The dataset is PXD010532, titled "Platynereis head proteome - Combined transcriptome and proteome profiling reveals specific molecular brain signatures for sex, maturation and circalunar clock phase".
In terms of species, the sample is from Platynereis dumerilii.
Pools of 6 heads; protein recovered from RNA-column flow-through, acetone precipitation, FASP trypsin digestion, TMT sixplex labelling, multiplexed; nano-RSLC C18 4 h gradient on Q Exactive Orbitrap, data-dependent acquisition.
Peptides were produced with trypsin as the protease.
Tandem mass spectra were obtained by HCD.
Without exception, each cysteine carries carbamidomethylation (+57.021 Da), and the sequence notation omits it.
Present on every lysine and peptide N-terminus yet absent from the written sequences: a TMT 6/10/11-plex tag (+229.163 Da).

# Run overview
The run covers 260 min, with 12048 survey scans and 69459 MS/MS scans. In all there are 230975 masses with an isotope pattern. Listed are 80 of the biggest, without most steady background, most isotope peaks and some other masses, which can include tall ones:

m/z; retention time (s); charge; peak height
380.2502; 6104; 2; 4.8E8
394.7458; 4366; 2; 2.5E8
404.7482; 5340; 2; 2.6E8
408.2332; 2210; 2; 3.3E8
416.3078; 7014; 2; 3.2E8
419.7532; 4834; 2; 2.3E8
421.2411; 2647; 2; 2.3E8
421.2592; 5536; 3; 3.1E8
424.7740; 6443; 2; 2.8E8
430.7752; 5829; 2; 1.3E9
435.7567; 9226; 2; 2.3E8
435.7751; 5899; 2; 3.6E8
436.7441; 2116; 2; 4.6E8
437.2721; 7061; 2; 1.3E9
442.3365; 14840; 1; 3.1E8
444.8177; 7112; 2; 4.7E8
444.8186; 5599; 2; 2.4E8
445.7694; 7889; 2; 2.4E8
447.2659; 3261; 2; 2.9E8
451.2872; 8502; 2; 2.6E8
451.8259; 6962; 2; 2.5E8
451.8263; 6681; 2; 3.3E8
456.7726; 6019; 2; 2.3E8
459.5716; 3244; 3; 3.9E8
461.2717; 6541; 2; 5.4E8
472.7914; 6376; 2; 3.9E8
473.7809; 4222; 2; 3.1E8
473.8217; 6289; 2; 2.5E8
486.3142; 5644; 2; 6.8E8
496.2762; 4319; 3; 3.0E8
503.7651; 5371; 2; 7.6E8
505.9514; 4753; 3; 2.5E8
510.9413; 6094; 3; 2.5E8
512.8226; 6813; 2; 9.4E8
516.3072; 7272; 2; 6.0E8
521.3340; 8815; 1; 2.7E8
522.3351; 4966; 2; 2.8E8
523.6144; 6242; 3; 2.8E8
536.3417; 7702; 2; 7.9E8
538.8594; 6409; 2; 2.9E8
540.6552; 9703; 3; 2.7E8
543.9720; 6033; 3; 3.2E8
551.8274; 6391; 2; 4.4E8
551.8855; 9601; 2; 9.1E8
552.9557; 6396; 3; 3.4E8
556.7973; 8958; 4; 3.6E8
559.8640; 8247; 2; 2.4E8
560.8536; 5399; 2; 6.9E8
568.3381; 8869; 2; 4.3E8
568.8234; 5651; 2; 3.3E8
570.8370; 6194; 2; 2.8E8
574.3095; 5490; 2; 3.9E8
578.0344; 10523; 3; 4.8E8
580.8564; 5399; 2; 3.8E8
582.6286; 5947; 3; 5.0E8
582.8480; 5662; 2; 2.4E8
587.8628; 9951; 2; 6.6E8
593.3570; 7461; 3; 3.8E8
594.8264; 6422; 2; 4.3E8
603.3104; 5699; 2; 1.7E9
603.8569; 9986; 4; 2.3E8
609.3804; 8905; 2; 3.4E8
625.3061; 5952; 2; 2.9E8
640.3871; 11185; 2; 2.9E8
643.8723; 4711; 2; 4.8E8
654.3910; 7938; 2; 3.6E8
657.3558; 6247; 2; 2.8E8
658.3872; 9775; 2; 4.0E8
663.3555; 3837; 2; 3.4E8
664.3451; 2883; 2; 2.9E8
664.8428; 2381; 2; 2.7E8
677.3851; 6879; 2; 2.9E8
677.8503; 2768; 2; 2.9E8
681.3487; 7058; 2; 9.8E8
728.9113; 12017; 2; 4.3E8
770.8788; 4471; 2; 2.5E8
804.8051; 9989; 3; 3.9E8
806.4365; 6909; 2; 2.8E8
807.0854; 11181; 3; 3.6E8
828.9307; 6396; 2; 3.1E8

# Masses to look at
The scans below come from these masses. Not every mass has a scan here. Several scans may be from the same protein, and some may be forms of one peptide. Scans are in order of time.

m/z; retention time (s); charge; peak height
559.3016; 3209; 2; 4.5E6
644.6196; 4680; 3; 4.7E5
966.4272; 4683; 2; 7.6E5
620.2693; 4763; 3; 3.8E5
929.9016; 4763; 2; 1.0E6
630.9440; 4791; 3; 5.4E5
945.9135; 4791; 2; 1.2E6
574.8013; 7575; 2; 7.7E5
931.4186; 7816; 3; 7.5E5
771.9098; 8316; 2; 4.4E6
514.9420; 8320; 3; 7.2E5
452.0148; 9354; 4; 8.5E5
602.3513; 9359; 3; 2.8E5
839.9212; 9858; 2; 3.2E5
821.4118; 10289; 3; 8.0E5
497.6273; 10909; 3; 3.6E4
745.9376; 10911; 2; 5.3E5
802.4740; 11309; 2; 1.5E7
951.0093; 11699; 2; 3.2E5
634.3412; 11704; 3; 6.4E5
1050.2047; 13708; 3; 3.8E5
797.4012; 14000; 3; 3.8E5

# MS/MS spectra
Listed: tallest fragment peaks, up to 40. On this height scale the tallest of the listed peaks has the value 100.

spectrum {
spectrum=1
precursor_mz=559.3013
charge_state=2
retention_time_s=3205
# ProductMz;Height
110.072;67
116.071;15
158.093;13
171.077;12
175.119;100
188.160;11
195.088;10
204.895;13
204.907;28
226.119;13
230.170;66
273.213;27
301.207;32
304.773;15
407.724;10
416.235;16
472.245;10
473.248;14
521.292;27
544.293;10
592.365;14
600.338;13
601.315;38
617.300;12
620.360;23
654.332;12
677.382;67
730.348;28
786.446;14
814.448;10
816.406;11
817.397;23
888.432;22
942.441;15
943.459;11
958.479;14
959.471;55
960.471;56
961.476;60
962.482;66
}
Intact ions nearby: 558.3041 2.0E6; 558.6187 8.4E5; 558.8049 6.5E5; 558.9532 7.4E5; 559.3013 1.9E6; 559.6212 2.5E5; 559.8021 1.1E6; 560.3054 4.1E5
Labelled peaks: 110.072 = immonium H | 158.093 = y1-NH3 | 175.119 = y1 | 230.170 = whole tag | 273.213 = a1 | 301.207 = b1 | 407.724 = b6²⁺ | 472.245 = b7²⁺ | 521.292 = b3 | 592.365 = a4 | 620.360 = b4 | 654.332 = y6 | 677.382 = b5 | 786.446 = a6 | 814.448 = b6 | 817.397 = y7
Peptide call: AYGVGHER
Match probability: 0.95
Lower-ranked matches: none close
From: Extracellular globin (A0A7T8CMJ7, Platynereis dumerilii)

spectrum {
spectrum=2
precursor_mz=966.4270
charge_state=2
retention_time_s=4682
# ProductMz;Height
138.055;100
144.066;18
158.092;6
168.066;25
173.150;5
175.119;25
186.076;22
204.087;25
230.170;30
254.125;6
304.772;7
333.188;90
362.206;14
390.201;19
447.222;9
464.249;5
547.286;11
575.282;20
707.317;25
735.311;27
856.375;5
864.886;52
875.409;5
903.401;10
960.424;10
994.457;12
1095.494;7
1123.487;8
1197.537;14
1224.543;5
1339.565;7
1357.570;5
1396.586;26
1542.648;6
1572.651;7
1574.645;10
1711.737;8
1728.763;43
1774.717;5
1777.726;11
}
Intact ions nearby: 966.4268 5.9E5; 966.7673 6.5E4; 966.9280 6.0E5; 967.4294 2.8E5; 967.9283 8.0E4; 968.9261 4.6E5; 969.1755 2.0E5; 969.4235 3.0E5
Labelled peaks: 138.055 = ox HexNAc fragment | 144.066 = ox HexNAc fragment | 158.092 = y1-NH3 | 168.066 = ox HexNAc-2H2O | 175.119 = y1 | 186.076 = ox HexNAc-H2O | 204.087 = ox HexNAc | 230.170 = whole tag | 333.188 = y3 | 362.206 = a1 | 390.201 = b1 | 447.222 = b2 | 547.286 = a3 | 575.282 = b3 | 707.317 = a4 | 735.311 = b4 | 864.886 = Y0²⁺ | 875.409 = a6 | 903.401 = b6 | 960.424 = b7 | 994.457 = y10 | 1095.494 = a8 | 1123.487 = b8 | 1224.543 = b9 | 1339.565 = y13 | 1396.586 = b11 | 1728.763 = Y0
Peptide call: CGQCPAGYTGDGTR with O-linked sugar of composition HexNAc1 (+203.079 Da) (unlocalised)
Match probability: 0.90
Lower-ranked matches: none close
From: Thrombospondin (A0A1B1M0Q9, Platynereis dumerilii)

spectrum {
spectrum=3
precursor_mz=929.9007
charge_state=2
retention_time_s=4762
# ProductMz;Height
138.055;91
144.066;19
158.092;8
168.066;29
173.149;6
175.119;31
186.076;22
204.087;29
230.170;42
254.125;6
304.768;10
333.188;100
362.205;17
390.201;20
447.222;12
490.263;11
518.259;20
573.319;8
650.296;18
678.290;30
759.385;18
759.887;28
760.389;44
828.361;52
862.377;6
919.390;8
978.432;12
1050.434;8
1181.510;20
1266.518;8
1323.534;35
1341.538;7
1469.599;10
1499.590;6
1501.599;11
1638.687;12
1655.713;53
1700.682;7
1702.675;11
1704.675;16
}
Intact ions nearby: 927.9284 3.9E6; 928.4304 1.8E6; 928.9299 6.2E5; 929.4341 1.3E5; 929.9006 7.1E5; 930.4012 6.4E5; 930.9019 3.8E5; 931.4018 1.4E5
Labelled peaks: 138.055 = ox HexNAc fragment | 144.066 = ox HexNAc fragment | 158.092 = y1-NH3 | 168.066 = ox HexNAc-2H2O | 175.119 = y1 | 186.076 = ox HexNAc-H2O | 204.087 = ox HexNAc | 230.170 = whole tag | 333.188 = y3 | 362.205 = a1 | 390.201 = b1 | 447.222 = b2 | 490.263 = a3 | 518.259 = b3 | 650.296 = a4 | 678.290 = b4 | 828.361 = Y0²⁺ | 862.377 = b6 | 919.390 = b7 | 978.432 = y10 | 1050.434 = b8 | 1266.518 = y13 | 1323.534 = b11 | 1655.713 = Y0
Peptide call: CGACPSGMTGDGTR and O-linked sugar of composition HexNAc1 (+203.079 Da), position not fixed by the fragments
Match probability: 0.90
Lower-ranked matches: none close
From: Thrombospondin (A0A1B1M0Q9, Platynereis dumerilii)

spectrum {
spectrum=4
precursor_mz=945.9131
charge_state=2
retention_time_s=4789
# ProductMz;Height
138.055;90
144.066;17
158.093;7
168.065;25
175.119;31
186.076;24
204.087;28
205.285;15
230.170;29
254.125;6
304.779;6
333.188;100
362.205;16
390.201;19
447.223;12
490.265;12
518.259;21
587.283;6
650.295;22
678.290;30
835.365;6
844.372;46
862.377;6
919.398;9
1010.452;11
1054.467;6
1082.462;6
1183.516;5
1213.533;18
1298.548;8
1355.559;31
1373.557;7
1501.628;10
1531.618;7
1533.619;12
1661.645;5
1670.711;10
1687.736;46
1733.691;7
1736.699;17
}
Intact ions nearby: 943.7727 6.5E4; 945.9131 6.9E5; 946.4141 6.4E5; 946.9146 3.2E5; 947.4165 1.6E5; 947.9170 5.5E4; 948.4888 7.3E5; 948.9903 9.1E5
Labelled peaks: 138.055 = ox HexNAc fragment | 144.066 = ox HexNAc fragment | 158.093 = y1-NH3 | 168.065 = ox HexNAc-2H2O | 175.119 = y1 | 186.076 = ox HexNAc-H2O | 204.087 = ox HexNAc | 230.170 = whole tag | 333.188 = y3 | 362.205 = a1 | 390.201 = b1 | 447.223 = b2 | 490.265 = a3 | 518.259 = b3 | 650.295 = a4 | 678.290 = b4 | 844.372 = b6-H2O | 862.377 = b6 | 919.398 = b7 | 1010.452 = y10 | 1054.467 = a8 | 1082.462 = b8 | 1183.516 = b9 | 1298.548 = y13 | 1355.559 = b11 | 1687.736 = Y0
Peptide call: CGACPSGYTGDGTR with O-linked sugar of composition HexNAc1 (+203.079 Da) (unlocalised)
Match probability: 0.90
Lower-ranked matches: none close
From: Thrombospondin (A0A1B1M0Q9, Platynereis dumerilii)

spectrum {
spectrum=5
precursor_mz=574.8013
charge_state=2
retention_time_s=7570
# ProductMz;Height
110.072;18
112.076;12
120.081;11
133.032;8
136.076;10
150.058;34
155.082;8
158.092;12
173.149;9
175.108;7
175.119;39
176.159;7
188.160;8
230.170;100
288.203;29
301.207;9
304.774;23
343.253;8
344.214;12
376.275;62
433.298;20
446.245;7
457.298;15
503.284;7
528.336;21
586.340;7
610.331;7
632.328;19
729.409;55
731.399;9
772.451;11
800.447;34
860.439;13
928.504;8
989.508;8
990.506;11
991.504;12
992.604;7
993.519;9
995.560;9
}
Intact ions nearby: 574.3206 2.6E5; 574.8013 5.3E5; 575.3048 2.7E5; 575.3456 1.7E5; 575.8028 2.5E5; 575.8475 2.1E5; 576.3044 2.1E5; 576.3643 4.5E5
Labelled peaks: 150.058 = y1 | 230.170 = whole tag | 344.214 = b1 | 457.298 = b2 | 528.336 = b3 | 729.409 = b6 | 772.451 = a7 | 800.447 = b7 | 928.504 = b9
Peptide call: NIASGGAAGAM
Match probability: 0.99
Lower-ranked matches: none close
From: ADP/ATP translocase (A4VB18, Platynereis dumerilii)

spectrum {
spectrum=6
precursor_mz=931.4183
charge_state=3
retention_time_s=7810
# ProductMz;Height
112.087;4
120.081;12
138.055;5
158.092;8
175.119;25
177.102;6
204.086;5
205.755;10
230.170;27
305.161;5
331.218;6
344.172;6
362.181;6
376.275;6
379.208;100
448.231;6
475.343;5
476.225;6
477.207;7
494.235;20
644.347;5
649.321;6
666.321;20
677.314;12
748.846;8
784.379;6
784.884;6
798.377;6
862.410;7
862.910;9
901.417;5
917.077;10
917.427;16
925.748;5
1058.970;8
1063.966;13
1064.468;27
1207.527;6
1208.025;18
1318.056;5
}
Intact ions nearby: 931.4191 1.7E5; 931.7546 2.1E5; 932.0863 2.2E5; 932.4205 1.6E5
Labelled peaks: 112.087 = immonium R-NH3 | 120.081 = immonium F | 158.092 = y1-NH3 | 175.119 = y1 | 230.170 = whole tag | 305.161 = y2-NH3 | 331.218 = b1 | 362.181 = y3-NH3 | 379.208 = y3 | 476.225 = y4-H2O | 477.207 = y4-NH3 | 494.235 = y4 | 649.321 = a4 | 666.321 = y6 | 677.314 = b4 | 748.846 = b11²⁺ | 798.377 = b12²⁺ | 862.410 = b13²⁺ | 862.910 = b13²⁺+i | 917.427 = b6-NH3 | 925.748 = parent-NH3³⁺ | 1063.966 = b16²⁺ | 1064.468 = b16²⁺+i | 1207.527 = b19²⁺
Peptide call: TGCETRPCFTGVQCQDTAN(deam)GFR
Match probability: 0.90
Lower-ranked matches: none close
From: Thrombospondin (A0A1B1M0Q9, Platynereis dumerilii)

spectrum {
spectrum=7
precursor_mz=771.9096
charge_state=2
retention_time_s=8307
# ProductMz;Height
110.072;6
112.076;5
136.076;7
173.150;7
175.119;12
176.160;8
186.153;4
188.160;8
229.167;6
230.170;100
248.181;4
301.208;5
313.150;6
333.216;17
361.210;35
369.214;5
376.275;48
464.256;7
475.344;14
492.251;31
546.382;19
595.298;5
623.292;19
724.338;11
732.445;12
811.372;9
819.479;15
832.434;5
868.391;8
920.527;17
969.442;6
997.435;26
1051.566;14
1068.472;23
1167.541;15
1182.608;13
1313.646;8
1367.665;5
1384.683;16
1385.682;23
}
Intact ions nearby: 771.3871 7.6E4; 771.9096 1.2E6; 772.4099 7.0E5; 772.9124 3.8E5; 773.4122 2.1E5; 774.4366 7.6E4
Labelled peaks: 230.170 = whole tag | 333.216 = a1 | 361.210 = b1 | 376.275 = y1 | 464.256 = a2 | 475.344 = y2 | 492.251 = b2 | 546.382 = y3 | 595.298 = a3 | 623.292 = b3 | 724.338 = b4 | 732.445 = y5 | 811.372 = b5 | 819.479 = y6 | 868.391 = b6 | 920.527 = y7 | 969.442 = a7 | 997.435 = b7 | 1051.566 = y8 | 1068.472 = b8 | 1167.541 = b9 | 1182.608 = y9
Peptide call: MMMTSGEAVK
Match probability: 0.99
Lower-ranked matches: none close
From: ADP/ATP translocase (A4VB18, Platynereis dumerilii)

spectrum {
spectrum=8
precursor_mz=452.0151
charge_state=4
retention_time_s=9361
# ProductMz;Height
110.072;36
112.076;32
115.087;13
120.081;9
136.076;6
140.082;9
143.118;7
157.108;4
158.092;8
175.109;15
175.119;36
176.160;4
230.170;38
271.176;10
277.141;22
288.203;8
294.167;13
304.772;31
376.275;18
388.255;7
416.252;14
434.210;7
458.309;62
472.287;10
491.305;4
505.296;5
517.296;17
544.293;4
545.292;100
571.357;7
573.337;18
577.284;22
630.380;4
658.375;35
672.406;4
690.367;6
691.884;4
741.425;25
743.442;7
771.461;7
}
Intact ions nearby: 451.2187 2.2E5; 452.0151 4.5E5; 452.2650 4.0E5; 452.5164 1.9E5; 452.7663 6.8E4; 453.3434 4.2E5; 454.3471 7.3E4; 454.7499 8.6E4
Labelled peaks: 110.072 = immonium H | 157.108 = y1-H2O | 158.092 = y1-NH3 | 175.119 = y1 | 230.170 = whole tag | 271.176 = y2-NH3 | 288.203 = y2 | 294.167 = int(HR) | 388.255 = a1 | 416.252 = b1 | 458.309 = y4 | 517.296 = a2 | 545.292 = b2 | 573.337 = y5 | 630.380 = a3 | 658.375 = b3 | 741.425 = y7 | 771.461 = b4
Peptide call: WELIHRPAN(deam)GLIR
Match probability: 0.99
Lower-ranked matches: none close
From: Thrombospondin (A0A1B1M0Q9, Platynereis dumerilii)

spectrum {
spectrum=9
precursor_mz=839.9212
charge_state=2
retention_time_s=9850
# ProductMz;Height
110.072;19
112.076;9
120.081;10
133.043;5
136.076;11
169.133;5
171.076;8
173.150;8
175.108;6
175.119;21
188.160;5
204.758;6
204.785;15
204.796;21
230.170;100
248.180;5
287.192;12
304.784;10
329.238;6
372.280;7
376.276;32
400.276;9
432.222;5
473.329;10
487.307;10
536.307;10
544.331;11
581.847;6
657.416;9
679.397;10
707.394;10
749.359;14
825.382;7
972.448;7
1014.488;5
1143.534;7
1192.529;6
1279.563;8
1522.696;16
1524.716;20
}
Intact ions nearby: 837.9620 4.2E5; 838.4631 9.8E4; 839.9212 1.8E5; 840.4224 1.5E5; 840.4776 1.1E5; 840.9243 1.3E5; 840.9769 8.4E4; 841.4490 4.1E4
Labelled peaks: 120.081 = immonium F | 133.043 = immonium C(cam) | 136.076 = immonium Y | 230.170 = whole tag | 287.192 = b1 | 372.280 = a2 | 376.276 = y1 | 400.276 = b2 | 487.307 = b3 | 536.307 = y2 | 544.331 = b4 | 679.397 = a5 | 707.394 = b5 | 825.382 = y4 | 972.448 = y5 | 1014.488 = b7 | 1143.534 = b8 | 1192.529 = y7 | 1279.563 = y8
Peptide call: GLSGYFCECK
Match probability: 0.99
Lower-ranked matches: none close
From: Thrombospondin (A0A1B1M0Q9, Platynereis dumerilii)

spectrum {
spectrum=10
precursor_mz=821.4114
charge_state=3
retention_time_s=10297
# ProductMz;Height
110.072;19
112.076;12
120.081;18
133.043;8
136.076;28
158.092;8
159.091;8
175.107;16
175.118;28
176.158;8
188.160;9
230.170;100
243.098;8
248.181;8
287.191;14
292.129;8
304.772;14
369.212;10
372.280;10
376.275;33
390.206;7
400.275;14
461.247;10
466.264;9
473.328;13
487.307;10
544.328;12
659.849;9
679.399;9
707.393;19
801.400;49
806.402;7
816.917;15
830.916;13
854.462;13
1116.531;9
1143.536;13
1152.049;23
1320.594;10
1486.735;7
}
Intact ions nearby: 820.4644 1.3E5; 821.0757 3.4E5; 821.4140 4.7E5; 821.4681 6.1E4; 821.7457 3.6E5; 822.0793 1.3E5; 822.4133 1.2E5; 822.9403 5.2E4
Labelled peaks: 120.081 = immonium F | 133.043 = immonium C(cam) | 136.076 = immonium Y | 158.092 = y1-NH3 | 159.091 = immonium W | 175.118 = y1 | 230.170 = whole tag | 287.191 = b1 | 372.280 = a2 | 390.206 = y4 | 400.275 = b2 | 461.247 = y5 | 487.307 = b3 | 544.328 = b4 | 659.849 = y10²⁺ | 679.399 = a5 | 707.393 = b5 | 801.400 = y8 | 830.916 = b10²⁺ | 854.462 = b6 | 1143.536 = b8
Peptide call: GLSGYFCECKPGWAGTGR picked at isotope +1
Match probability: 0.99
Lower-ranked matches: none close
From: Thrombospondin (A0A1B1M0Q9, Platynereis dumerilii)

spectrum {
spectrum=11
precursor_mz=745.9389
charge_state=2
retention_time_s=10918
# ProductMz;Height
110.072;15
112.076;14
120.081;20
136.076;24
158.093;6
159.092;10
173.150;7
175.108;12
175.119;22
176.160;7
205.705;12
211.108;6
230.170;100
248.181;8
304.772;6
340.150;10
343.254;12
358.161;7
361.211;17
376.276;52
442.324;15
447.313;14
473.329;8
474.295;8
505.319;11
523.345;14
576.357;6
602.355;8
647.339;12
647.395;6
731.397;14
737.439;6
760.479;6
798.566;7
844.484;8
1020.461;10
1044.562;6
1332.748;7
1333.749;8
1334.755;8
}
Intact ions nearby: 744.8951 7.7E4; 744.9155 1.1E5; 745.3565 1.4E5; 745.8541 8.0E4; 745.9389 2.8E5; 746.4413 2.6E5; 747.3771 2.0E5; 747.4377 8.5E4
Labelled peaks: 230.170 = whole tag | 376.276 = y1 | 442.324 = b2 | 505.319 = y2 | 576.357 = y3 | 602.355 = b3 | 647.395 = y4 | 731.397 = b4 | 760.479 = y5 | 844.484 = b5
Peptide call: VLCELAAEK
Match probability: 0.95
Lower-ranked matches: none close
From: Beta-catenin (A5YRN6, Platynereis dumerilii)

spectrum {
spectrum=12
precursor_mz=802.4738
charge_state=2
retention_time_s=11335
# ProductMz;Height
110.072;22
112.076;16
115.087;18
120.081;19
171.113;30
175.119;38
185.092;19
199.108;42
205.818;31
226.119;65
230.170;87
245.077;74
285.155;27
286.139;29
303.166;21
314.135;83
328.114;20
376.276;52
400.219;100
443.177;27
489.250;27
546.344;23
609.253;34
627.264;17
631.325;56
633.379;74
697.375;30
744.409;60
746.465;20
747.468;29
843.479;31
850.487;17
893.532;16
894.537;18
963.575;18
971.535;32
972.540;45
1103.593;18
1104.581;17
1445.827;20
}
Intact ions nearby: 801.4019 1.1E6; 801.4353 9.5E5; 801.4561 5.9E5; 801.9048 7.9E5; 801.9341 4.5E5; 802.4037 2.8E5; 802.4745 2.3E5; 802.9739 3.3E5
Labelled peaks: 175.119 = y1 | 230.170 = whole tag | 850.487 = b6 | 963.575 = b7
Peptide call: TGLSYVLPAQLGR
Match probability: 0.65
Lower-ranked matches: none close
From: Extracellular globin (A0A7T8CMJ7, Platynereis dumerilii), if the peptide is right

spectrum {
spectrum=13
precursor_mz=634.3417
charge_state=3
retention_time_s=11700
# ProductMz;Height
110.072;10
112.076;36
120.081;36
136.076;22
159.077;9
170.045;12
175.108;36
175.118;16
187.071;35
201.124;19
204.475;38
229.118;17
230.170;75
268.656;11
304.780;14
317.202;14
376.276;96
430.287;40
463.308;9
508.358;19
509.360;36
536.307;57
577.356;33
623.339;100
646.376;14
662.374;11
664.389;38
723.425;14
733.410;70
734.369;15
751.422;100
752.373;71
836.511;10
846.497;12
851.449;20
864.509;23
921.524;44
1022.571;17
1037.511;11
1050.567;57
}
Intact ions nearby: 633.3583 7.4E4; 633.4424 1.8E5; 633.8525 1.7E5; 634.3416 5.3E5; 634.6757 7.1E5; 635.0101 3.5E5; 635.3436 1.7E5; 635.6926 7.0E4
Labelled peaks: 120.081 = immonium F | 159.077 = int(GE-CO) | 187.071 = int(GE) | 201.124 = int(SI) | 229.118 = int(EV) | 230.170 = whole tag | 268.656 = y2²⁺ | 317.202 = b1 | 376.276 = y1 | 430.287 = b2 | 536.307 = y2 | 577.356 = b3 | 623.339 = y3 | 646.376 = b4-H2O | 664.389 = b4 | 723.425 = a5 | 733.410 = b5-H2O | 734.369 = y4-H2O | 751.422 = b5 | 836.511 = a6 | 846.497 = b6-H2O | 851.449 = y5 | 864.509 = b6 | 921.524 = b7 | 1022.571 = a8 | 1037.511 = y7 | 1050.567 = b8
Peptide call: SLFSSIGEVESCK
Match probability: 0.99
Lower-ranked matches: none close
From: Elav (A6YB86, Platynereis dumerilii)

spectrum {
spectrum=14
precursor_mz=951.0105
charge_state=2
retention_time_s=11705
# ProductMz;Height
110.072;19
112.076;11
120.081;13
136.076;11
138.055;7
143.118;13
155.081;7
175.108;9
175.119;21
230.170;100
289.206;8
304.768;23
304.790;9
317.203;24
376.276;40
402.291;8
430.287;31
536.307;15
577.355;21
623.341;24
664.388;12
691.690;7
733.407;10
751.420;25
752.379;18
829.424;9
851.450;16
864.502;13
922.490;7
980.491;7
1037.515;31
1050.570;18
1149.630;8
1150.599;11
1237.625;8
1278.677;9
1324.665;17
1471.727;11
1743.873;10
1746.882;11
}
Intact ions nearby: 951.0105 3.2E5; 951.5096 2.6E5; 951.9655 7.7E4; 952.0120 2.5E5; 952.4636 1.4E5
The same neutral mass as scan 13, in a different charge state and at about the same time. Recurring here: that scan's b5, b6, b8, y1, y2, y3, y5 and y7.
Labelled peaks: 120.081 = immonium F | 230.170 = whole tag | 289.206 = a1 | 317.203 = b1 | 376.276 = y1 | 402.291 = a2 | 430.287 = b2 | 536.307 = y2 | 577.355 = b3 | 623.341 = y3 | 664.388 = b4 | 733.407 = b5-H2O | 751.420 = b5 | 752.379 = y4 | 851.450 = y5 | 864.502 = b6 | 980.491 = y6 | 1037.515 = y7 | 1050.570 = b8 | 1149.630 = b9 | 1150.599 = y8 | 1237.625 = y9 | 1278.677 = b10 | 1324.665 = y10 | 1471.727 = y11
Peptide call: SLFSSIGEVESCK
Match probability: 0.99
Lower-ranked matches: none close
From: Elav (A6YB86, Platynereis dumerilii)

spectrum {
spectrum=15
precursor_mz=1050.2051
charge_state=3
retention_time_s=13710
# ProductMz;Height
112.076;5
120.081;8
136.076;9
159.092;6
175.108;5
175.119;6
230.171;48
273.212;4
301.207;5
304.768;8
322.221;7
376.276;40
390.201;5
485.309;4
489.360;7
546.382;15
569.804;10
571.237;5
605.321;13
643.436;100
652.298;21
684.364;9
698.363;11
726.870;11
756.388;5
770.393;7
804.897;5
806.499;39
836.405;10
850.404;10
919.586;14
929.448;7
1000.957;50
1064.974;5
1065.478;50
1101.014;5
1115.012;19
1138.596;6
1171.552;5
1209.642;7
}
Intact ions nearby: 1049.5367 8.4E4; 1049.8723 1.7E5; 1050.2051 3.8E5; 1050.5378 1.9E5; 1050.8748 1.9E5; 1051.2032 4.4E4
Labelled peaks: 120.081 = immonium F | 136.076 = immonium Y | 159.092 = immonium W | 230.171 = whole tag | 322.221 = y4²⁺ | 376.276 = y1 | 390.201 = b1 | 489.360 = y2 | 546.382 = y3 | 569.804 = b5²⁺ | 605.321 = b6²⁺ | 643.436 = y4 | 652.298 = b3 | 698.363 = b7²⁺ | 726.870 = b8²⁺ | 770.393 = b9²⁺ | 806.499 = y5 | 850.404 = b10²⁺ | 919.586 = y6 | 1000.957 = b12²⁺ | 1065.478 = b13²⁺ | 1115.012 = b14²⁺ | 1138.596 = b5 | 1171.552 = b15²⁺ | 1209.642 = b6
Peptide call: CFDKEAWGSCWDEVIYPGIK picked at isotope +1
Match probability: 0.99
Lower-ranked matches: none close
From: Extracellular globin (A0A7T8CMJ7, Platynereis dumerilii)

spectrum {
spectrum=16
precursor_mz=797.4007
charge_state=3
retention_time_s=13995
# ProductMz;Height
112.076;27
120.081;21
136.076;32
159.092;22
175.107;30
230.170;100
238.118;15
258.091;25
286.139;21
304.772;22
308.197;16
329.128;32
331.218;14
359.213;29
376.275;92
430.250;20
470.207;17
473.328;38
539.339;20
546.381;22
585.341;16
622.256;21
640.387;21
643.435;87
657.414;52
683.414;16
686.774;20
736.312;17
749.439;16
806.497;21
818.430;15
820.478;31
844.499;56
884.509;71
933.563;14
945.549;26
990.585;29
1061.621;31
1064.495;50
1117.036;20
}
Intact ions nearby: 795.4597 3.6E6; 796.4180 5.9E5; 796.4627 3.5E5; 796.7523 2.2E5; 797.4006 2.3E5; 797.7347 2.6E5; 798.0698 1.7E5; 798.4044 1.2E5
Labelled peaks: 136.076 = immonium Y | 159.092 = immonium W | 230.170 = whole tag | 331.218 = a1 | 359.213 = b1 | 376.275 = y1 | 430.250 = b2 | 546.381 = y3 | 643.435 = y4 | 806.497 = y5
Peptide call: EAWGSCWDEVIYPGIK, carrying a sodium ion in place of a proton (+21.982 Da) at an undetermined site
Match probability: 0.40
Lower-ranked matches: none close
From: Extracellular globin (A0A7T8CMJ7, Platynereis dumerilii), if the peptide is right

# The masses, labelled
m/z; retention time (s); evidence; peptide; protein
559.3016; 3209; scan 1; AYGVGHER; Extracellular globin (A0A7T8CMJ7)
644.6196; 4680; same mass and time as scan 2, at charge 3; CGQCPAGYTGDGTR plus O-linked sugar of composition HexNAc1 (+203.079 Da), site not determined; Thrombospondin (A0A1B1M0Q9)
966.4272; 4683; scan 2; CGQCPAGYTGDGTR plus O-linked sugar of composition HexNAc1 (+203.079 Da), site not determined; Thrombospondin (A0A1B1M0Q9)
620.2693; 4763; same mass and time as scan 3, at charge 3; CGACPSGMTGDGTR plus O-linked sugar of composition HexNAc1 (+203.079 Da), site not determined; Thrombospondin (A0A1B1M0Q9)
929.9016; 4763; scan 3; CGACPSGMTGDGTR with O-linked sugar of composition HexNAc1 (+203.079 Da); the site is not settled; Thrombospondin (A0A1B1M0Q9)
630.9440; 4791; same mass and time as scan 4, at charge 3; CGACPSGYTGDGTR plus O-linked sugar of composition HexNAc1 (+203.079 Da), site not determined; Thrombospondin (A0A1B1M0Q9)
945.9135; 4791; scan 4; CGACPSGYTGDGTR with O-linked sugar of composition HexNAc1 (+203.079 Da); the site is not settled; Thrombospondin (A0A1B1M0Q9)
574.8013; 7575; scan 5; NIASGGAAGAM; ADP/ATP translocase (A4VB18)
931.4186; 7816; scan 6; TGCETRPCFTGVQCQDTAN(deam)GFR; Thrombospondin (A0A1B1M0Q9)
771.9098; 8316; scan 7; MMMTSGEAVK; ADP/ATP translocase (A4VB18)
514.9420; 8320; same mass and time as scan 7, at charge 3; MMMTSGEAVK; ADP/ATP translocase (A4VB18)
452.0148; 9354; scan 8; WELIHRPAN(deam)GLIR; Thrombospondin (A0A1B1M0Q9)
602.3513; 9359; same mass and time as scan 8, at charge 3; WELIHRPAN(deam)GLIR; Thrombospondin (A0A1B1M0Q9)
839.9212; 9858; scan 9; GLSGYFCECK; Thrombospondin (A0A1B1M0Q9)
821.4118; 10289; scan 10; GLSGYFCECKPGWAGTGR picked at isotope +1; Thrombospondin (A0A1B1M0Q9)
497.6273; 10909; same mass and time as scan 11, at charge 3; VLCELAAEK; Beta-catenin (A5YRN6)
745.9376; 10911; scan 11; VLCELAAEK; Beta-catenin (A5YRN6)
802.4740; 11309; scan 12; TGLSYVLPAQLGR (uncertain); Extracellular globin (A0A7T8CMJ7), if the peptide is right
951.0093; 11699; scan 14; SLFSSIGEVESCK; Elav (A6YB86)
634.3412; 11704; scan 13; SLFSSIGEVESCK; Elav (A6YB86)
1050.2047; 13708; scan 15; CFDKEAWGSCWDEVIYPGIK picked at isotope +1; Extracellular globin (A0A7T8CMJ7)
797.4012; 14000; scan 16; EAWGSCWDEVIYPGIK + a sodium ion in place of a proton (+21.982 Da) (site open) (only a guess); Extracellular globin (A0A7T8CMJ7), if the peptide is right

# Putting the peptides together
- Scans 1 and 15: 2 peptides of Extracellular globin (A0A7T8CMJ7, Platynereis dumerilii). These scans cover residues 36-43 and 141-160 of its 162 residues. Scans 12 and 16 may belong here too.
- Scans 2, 3, 4, 6, 8, 9 and 10: 7 peptides of Thrombospondin (A0A1B1M0Q9, Platynereis dumerilii). These scans cover residues 653-688, 758-771, 841-854, 1061-1078 and 1503-1515 of its 1583 residues.
- Scans 5 and 7: 2 peptides of ADP/ATP translocase (A4VB18, Platynereis dumerilii). These scans cover residues 33-43 and 156-165 of its 165 residues.